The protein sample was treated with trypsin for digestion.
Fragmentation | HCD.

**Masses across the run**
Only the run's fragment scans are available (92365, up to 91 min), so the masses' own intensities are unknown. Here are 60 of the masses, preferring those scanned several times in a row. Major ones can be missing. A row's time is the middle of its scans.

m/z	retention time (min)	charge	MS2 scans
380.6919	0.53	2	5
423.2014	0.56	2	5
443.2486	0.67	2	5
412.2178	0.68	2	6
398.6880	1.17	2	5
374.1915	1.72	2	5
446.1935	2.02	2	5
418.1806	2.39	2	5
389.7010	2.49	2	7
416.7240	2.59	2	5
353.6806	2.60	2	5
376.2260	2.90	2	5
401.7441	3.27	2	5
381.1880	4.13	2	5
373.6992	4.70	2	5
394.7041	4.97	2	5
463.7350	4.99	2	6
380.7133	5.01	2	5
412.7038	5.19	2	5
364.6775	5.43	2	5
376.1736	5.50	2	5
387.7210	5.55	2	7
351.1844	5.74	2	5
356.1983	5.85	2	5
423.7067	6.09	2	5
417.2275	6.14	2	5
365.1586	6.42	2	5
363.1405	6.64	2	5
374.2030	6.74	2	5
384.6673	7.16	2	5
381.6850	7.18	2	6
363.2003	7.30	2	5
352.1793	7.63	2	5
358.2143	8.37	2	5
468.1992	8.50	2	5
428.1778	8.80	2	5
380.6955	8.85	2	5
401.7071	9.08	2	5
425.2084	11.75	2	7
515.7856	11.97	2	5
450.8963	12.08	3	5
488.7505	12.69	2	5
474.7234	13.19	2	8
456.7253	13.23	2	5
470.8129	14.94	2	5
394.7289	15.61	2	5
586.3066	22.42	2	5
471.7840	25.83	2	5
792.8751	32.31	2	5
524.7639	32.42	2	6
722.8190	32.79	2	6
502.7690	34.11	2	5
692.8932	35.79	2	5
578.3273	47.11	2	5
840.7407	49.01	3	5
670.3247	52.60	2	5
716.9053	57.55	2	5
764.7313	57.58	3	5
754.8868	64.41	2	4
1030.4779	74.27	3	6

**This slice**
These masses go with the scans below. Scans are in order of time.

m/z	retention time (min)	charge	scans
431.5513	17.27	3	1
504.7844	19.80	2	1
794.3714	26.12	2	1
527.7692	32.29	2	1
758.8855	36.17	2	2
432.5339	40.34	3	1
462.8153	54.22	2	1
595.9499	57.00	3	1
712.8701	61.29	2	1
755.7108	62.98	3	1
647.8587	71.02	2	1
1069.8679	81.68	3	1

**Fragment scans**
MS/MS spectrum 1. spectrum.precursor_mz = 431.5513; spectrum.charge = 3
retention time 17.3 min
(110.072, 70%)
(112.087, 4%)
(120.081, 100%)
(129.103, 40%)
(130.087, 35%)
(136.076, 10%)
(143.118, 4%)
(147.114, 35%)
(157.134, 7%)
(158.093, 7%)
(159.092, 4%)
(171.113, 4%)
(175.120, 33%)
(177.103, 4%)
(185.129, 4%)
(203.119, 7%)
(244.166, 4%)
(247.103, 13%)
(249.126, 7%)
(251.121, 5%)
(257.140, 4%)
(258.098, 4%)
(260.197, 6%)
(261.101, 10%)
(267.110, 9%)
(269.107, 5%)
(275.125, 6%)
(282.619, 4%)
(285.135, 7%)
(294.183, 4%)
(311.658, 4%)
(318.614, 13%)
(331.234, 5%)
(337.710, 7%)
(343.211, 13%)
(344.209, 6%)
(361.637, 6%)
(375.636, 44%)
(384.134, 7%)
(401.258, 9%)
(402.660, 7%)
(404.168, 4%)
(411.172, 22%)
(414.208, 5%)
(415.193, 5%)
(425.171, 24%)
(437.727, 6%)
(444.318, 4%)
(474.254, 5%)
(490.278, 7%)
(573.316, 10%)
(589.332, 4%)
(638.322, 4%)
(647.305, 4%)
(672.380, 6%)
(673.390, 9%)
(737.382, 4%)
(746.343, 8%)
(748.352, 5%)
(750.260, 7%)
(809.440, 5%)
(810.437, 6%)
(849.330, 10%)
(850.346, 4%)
Possible sequences:
1. HMDHDNVIAIK [0.99]
Peak labels:
147.114  y1+
260.197  y2+
331.234  y3+
444.318  y4+
269.107  b2+
384.134  b3+
261.101  b4++
318.614  b5++
750.260  b6+
375.636  b6++
849.330  b7+
425.171  b7++
129.103  y1-H2O+
130.087  y1-NH3+
110.072  imm(H)

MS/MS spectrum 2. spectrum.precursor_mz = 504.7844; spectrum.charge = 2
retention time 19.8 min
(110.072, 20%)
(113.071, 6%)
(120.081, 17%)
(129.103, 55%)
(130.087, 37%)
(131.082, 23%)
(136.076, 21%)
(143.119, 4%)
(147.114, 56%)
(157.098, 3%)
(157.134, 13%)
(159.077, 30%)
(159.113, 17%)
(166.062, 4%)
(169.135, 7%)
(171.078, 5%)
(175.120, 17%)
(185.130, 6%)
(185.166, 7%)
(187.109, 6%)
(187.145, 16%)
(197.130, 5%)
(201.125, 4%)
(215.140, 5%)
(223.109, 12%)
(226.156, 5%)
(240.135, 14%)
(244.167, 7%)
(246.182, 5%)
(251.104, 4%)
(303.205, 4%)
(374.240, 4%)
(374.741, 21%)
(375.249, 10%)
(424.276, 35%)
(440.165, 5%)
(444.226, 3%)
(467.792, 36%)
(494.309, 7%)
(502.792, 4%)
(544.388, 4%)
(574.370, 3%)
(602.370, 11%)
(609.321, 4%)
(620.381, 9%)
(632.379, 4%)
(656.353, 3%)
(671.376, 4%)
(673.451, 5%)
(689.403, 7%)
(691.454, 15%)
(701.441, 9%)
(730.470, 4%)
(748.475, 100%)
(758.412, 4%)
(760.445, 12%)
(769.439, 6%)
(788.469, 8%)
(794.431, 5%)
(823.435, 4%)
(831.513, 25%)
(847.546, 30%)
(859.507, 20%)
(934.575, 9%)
Possible sequences:
1. TLPVWHQK [0.70]
2. other [0.30]
Peak labels:
147.114  y1+
794.431  y6+
215.140  b2+
129.103  y1-H2O+
130.087  y1-NH3+
197.130  b2-H2O+
187.145  a2+
110.072  imm(H)

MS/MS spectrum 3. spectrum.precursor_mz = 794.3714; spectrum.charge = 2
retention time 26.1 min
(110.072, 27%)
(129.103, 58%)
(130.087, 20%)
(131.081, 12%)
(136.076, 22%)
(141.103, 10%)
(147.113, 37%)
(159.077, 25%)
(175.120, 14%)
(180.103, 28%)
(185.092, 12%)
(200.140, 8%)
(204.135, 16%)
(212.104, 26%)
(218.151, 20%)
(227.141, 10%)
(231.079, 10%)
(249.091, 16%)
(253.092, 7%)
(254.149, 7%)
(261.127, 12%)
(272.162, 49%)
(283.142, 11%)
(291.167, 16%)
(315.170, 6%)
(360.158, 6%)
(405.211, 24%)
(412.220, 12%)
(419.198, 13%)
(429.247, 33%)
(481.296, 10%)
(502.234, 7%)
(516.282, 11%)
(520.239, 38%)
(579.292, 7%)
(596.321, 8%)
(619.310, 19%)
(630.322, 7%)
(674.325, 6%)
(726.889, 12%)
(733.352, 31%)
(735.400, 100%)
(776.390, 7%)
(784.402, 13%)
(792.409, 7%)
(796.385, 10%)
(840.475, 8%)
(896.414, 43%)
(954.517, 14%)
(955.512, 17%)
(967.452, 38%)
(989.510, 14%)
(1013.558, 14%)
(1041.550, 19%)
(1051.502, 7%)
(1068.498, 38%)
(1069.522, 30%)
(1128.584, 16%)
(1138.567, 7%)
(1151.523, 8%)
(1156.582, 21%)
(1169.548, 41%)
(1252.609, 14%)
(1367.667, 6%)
Possible sequences:
1. SALM[Oxidation]TTAYNVDNSGK [0.99]
Peak labels:
147.113  y1+
204.135  y2+
291.167  y3+
405.211  y4+
619.310  y6+
733.352  y7+
896.414  y8+
967.452  y9+
1169.548  y11+
159.077  b2+
272.162  b3+
419.198  b4+
1068.498  b10+
129.103  y1-H2O+
130.087  y1-NH3+
254.149  b3-H2O+
502.234  b5-H2O+
674.325  b7-H2O+
131.081  a2+
231.079  M[Oxidation]T-H2O internal
249.091  M[Oxidation]T internal
261.127  LM[Oxidation] internal
136.076  imm(Y)

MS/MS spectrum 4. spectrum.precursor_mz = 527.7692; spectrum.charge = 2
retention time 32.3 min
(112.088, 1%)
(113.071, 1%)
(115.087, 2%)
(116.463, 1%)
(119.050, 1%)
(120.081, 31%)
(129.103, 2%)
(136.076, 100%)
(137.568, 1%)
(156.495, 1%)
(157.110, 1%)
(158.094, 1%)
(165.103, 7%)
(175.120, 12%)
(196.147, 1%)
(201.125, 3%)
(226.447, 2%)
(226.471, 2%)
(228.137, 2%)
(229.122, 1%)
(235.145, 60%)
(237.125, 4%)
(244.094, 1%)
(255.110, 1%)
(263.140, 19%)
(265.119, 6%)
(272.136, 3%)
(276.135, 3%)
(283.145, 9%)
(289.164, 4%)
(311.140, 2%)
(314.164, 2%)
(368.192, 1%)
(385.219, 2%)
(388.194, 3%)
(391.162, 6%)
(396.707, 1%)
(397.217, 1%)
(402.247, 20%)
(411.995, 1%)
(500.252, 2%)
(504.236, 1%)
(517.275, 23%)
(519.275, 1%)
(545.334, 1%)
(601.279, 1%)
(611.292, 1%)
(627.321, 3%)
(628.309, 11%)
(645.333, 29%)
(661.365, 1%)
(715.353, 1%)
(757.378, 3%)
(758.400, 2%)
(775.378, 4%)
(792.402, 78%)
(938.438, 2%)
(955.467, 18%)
Possible sequences:
1. VYFQDLNR [0.99]
Peak labels:
175.120  y1+
289.164  y2+
402.247  y3+
517.275  y4+
645.333  y5+
792.402  y6+
396.707  y6++
955.467  y7+
263.140  b2+
157.110  y1-H2O+
158.094  y1-NH3+
272.136  y2-NH3+
385.219  y3-NH3+
500.252  y4-NH3+
627.321  y5-H2O+
628.309  y5-NH3+
314.164  y5-H2O++
775.378  y6-NH3+
388.194  y6-NH3++
938.438  y7-NH3+
235.145  a2+
228.137  LN internal
244.094  QD internal
276.135  FQ internal
283.145  YF-CO internal
311.140  YF internal
391.162  FQD internal
112.088  imm(R-NH3)
120.081  imm(F)
136.076  imm(Y)

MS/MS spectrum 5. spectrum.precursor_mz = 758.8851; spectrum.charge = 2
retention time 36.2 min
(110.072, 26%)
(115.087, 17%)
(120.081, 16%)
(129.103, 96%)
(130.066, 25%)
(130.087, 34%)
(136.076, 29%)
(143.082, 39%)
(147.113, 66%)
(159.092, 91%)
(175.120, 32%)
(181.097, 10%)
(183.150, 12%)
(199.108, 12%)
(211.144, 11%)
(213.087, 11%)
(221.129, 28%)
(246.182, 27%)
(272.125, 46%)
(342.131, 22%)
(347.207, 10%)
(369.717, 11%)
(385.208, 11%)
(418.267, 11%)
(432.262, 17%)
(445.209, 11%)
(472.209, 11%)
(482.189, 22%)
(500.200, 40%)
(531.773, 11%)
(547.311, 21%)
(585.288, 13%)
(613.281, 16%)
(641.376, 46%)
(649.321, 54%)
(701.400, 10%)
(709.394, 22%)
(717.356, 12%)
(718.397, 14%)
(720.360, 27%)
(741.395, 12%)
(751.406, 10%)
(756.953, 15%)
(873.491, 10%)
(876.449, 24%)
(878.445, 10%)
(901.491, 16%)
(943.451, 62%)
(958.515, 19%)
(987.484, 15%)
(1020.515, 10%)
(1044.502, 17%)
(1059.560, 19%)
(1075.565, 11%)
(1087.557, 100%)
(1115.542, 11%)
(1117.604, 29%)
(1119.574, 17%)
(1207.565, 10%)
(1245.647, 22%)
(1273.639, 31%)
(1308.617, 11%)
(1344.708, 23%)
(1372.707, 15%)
Possible sequences:
1. AAELQQGVAPFEEK [0.99]
Peak labels:
147.113  y1+
649.321  y5+
720.360  y6+
876.449  y8+
1245.647  y11+
143.082  b2+
272.125  b3+
385.208  b4+
129.103  y1-H2O+
130.087  y1-NH3+
987.484  y9-NH3+
1115.542  y10-NH3+
115.087  a2+
445.209  APFE internal
120.081  imm(F)

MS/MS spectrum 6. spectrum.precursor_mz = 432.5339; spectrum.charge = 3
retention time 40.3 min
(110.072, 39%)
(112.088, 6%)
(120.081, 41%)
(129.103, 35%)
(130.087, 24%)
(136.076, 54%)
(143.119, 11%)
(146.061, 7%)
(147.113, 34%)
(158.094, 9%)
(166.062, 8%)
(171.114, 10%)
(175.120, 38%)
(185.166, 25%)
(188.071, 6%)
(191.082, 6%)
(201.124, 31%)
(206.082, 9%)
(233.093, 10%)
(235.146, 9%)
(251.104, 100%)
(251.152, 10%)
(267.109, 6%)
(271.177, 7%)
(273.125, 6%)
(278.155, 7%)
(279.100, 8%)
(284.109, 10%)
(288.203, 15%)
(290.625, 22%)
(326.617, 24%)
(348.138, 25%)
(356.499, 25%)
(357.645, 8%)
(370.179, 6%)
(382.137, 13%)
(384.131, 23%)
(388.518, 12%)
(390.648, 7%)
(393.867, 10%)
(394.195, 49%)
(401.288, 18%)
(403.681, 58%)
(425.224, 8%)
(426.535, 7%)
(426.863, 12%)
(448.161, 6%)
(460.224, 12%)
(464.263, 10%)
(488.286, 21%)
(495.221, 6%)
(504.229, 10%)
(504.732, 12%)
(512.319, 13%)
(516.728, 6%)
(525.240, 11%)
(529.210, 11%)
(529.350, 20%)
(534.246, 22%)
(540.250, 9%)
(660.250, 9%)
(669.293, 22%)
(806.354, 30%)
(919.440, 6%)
Possible sequences: none found

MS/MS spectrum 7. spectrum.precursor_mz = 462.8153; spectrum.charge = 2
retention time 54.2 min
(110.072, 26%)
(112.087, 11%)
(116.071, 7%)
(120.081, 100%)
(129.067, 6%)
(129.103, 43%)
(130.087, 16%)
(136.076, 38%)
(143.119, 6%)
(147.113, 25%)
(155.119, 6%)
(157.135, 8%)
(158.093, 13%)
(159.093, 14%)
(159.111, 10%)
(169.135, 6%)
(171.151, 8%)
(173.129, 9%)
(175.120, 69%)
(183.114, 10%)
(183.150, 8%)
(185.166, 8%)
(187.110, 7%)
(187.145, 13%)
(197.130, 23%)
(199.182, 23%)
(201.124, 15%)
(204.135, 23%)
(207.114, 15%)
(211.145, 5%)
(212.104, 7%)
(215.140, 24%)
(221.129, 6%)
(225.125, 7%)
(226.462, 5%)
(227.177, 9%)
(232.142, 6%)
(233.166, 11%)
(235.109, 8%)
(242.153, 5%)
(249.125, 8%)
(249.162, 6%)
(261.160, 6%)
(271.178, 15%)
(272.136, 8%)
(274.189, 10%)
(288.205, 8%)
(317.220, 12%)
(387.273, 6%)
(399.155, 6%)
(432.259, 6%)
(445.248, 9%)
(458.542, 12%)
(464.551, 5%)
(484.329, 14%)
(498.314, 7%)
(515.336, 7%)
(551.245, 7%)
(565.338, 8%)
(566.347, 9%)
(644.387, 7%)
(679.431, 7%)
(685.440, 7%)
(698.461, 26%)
Possible sequences:
1. ILTLPVLR [0.95]
Peak labels:
175.120  y1+
288.205  y2+
387.273  y3+
484.329  y4+
698.461  y6+
227.177  b2+
158.093  y1-NH3+
271.178  y2-NH3+
199.182  a2+
112.087  imm(R-NH3)

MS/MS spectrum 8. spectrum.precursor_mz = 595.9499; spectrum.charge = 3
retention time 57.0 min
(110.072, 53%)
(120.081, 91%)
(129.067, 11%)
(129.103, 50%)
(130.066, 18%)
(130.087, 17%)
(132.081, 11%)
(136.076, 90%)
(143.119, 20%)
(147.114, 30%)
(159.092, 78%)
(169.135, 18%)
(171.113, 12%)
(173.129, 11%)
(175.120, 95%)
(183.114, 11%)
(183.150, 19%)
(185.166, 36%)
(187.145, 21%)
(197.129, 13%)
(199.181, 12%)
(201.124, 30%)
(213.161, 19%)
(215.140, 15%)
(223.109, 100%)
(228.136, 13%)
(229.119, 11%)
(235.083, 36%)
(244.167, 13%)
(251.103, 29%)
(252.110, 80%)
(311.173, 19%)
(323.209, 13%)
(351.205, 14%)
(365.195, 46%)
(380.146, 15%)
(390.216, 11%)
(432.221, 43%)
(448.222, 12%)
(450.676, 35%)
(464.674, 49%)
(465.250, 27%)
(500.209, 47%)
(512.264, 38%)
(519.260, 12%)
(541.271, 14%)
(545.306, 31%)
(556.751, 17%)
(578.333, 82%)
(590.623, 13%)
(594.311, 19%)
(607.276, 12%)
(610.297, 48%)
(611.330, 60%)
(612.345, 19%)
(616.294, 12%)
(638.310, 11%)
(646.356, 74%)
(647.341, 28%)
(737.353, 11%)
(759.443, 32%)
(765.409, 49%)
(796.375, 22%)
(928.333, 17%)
Possible sequences:
1. SYELPDGQVITIGAER, carrying a calcium ion in place of two protons (+37.947 Da) at an undetermined site [0.90]
Peak labels:
175.120  y1+
432.221  y4+
545.306  y5+
646.356  y6+
759.443  y7+
251.103  b2+
380.146  b3+
928.333  b8+
638.310  y12-H2O++
223.109  a2+
136.076  imm(Y)

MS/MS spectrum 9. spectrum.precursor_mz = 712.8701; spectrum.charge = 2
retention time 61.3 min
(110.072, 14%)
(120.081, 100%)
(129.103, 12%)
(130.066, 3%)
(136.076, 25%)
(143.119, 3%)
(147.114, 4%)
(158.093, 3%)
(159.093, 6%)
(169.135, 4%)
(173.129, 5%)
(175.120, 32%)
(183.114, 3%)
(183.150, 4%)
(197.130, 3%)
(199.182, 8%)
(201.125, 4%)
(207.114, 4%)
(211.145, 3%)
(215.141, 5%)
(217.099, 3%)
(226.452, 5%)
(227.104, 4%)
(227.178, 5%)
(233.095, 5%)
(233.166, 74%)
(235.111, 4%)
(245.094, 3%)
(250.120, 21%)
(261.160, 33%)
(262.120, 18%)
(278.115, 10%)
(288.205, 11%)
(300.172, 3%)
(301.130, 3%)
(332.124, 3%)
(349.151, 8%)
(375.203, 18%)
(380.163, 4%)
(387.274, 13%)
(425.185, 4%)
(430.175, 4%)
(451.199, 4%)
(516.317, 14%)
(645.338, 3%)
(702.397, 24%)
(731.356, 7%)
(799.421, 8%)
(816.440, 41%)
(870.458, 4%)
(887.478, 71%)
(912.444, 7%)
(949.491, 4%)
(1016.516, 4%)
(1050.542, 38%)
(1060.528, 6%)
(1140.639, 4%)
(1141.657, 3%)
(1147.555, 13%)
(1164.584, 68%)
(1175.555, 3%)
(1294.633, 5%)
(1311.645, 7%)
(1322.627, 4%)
Possible sequences:
1. LFNYANWEVLR [0.99]
Peak labels:
175.120  y1+
288.205  y2+
387.274  y3+
516.317  y4+
702.397  y5+
816.440  y6+
887.478  y7+
1050.542  y8+
1164.584  y9+
1311.645  y10+
261.160  b2+
375.203  b3+
158.093  y1-NH3+
799.421  y6-NH3+
870.458  y7-NH3+
1147.555  y9-NH3+
1294.633  y10-NH3+
233.166  a2+
250.120  NY-CO internal
262.120  FN internal
278.115  NY internal
301.130  NW internal
349.151  NYA internal
425.185  FNY internal
430.175  NWE internal
120.081  imm(F)
136.076  imm(Y)
159.093  imm(W)

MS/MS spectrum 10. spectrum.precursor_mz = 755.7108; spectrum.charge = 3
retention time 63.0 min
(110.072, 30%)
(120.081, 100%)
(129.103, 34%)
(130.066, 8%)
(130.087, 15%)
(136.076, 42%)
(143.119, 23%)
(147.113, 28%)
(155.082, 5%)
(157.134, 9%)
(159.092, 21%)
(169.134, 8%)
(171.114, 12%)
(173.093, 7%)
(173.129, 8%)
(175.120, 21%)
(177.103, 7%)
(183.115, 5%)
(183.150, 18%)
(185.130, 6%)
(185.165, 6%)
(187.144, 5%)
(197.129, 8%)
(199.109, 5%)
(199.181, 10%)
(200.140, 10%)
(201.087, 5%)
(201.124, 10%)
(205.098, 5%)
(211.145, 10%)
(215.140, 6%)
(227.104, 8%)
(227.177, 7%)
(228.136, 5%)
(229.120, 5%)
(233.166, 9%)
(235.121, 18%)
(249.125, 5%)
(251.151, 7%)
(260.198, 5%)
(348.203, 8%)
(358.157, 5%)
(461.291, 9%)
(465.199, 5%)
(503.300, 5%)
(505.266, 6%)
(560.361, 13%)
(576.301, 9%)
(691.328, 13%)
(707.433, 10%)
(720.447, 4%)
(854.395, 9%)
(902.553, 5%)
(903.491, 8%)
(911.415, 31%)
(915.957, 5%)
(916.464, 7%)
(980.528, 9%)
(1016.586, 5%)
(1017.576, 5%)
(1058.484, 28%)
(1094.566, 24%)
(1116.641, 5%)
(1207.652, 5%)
Possible sequences:
1. PHLIVFTGDNIFGYDATDAAK [0.99]
Peak labels:
147.113  y1+
505.266  y5+
576.301  y6+
691.328  y7+
854.395  y8+
911.415  y9+
1058.484  y10+
235.121  b2+
348.203  b3+
461.291  b4+
560.361  b5+
707.433  b6+
980.528  b9+
1094.566  b10+
1207.652  b11+
129.103  y1-H2O+
130.087  y1-NH3+
200.140  y2-H2O+
201.124  y2-NH3+
155.082  AT-H2O internal
173.093  AT internal
177.103  FG-CO internal
199.181  LI-CO internal
205.098  FG internal
227.177  LI internal
228.136  NI internal
249.125  FT internal
251.151  HL internal
110.072  imm(H)
120.081  imm(F)
136.076  imm(Y)

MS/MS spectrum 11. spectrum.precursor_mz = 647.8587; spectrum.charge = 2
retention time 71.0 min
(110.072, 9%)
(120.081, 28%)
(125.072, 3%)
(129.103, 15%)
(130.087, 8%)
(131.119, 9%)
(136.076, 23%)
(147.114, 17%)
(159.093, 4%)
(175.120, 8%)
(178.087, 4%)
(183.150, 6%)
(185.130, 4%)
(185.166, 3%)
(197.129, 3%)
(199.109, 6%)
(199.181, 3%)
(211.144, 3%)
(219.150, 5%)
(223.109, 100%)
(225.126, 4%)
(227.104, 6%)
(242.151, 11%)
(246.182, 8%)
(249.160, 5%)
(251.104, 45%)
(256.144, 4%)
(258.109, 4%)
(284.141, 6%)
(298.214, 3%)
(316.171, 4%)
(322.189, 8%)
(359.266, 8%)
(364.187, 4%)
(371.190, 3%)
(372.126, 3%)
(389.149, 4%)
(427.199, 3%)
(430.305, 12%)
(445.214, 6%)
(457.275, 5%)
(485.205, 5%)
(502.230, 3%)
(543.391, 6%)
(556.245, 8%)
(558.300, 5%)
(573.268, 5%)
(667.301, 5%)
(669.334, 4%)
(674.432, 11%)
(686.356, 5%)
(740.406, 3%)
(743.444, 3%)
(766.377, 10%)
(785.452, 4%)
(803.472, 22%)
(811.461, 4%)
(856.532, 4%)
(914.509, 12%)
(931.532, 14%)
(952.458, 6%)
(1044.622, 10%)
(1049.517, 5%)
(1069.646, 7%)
Possible sequences:
1. SYLQEMLALVK [0.99]
Peak labels:
147.114  y1+
246.182  y2+
359.266  y3+
430.305  y4+
543.391  y5+
674.432  y6+
803.472  y7+
931.532  y8+
1044.622  y9+
251.104  b2+
364.187  b3+
129.103  y1-H2O+
130.087  y1-NH3+
914.509  y8-NH3+
223.109  a2+
185.130  LA internal
242.151  LQ internal
258.109  QE internal
298.214  LAL internal
316.171  MLA internal
389.149  QEM internal
445.214  EMLA internal
136.076  imm(Y)

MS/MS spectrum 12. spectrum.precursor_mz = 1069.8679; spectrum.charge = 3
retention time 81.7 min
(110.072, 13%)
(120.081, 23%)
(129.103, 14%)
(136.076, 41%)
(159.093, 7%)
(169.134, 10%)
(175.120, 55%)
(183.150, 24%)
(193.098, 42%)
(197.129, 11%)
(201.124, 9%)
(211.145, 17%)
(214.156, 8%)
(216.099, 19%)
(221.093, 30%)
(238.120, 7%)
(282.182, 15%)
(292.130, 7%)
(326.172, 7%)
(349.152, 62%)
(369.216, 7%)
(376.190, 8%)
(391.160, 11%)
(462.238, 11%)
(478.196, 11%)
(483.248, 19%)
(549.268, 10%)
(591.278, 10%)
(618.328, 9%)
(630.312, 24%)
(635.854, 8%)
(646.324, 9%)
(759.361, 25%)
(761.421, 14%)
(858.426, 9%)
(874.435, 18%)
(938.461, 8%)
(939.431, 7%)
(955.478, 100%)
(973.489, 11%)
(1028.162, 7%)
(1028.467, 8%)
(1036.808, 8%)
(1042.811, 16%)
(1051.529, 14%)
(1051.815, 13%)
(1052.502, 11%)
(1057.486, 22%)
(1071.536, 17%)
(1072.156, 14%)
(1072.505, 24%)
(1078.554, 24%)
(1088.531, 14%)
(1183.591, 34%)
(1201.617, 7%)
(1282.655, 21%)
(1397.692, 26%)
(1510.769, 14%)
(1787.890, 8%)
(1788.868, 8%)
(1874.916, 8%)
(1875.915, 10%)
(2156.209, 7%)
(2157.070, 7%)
Possible sequences:
1. GYQISQFDIPIASGGYLDVDLPVEFGGGHR [0.99]
Peak labels:
175.120  y1+
483.248  y5+
630.312  y6+
759.361  y7+
858.426  y8+
955.478  y9+
1183.591  y11+
1282.655  y12+
1397.692  y13+
1510.769  y14+
1787.890  y17+
1874.916  y18+
973.489  y19++
1078.554  y21++
221.093  b2+
349.152  b3+
462.238  b4+
549.268  b5+
939.431  b8+
1052.502  b9+
938.461  y9-NH3+
1051.529  y10-NH3+
193.098  a2+
169.134  PV-CO internal
183.150  IP-CO internal
197.129  PV internal
201.124  IS internal
211.145  IP internal
216.099  SQ internal
282.182  PIA internal
292.130  YQ internal
326.172  DIP internal
369.216  PIAS internal
376.190  FDI internal
391.160  QFD internal
478.196  SQFD internal
110.072  imm(H)
120.081  imm(F)
136.076  imm(Y)
1875.915  y18+ 13C

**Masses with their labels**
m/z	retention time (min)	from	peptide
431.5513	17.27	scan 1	HMDHDNVIAIK
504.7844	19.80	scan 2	TLPVWHQK (uncertain)
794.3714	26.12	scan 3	SALM[Oxidation]TTAYNVDNSGK
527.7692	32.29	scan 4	VYFQDLNR
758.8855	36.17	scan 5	AAELQQGVAPFEEK
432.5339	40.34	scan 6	unknown
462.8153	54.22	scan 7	ILTLPVLR
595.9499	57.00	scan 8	SYELPDGQVITIGAER with a calcium ion in place of two protons (+37.947 Da); the site is not settled
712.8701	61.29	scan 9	LFNYANWEVLR
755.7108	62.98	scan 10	PHLIVFTGDNIFGYDATDAAK
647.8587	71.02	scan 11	SYLQEMLALVK
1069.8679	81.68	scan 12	GYQISQFDIPIASGGYLDVDLPVEFGGGHR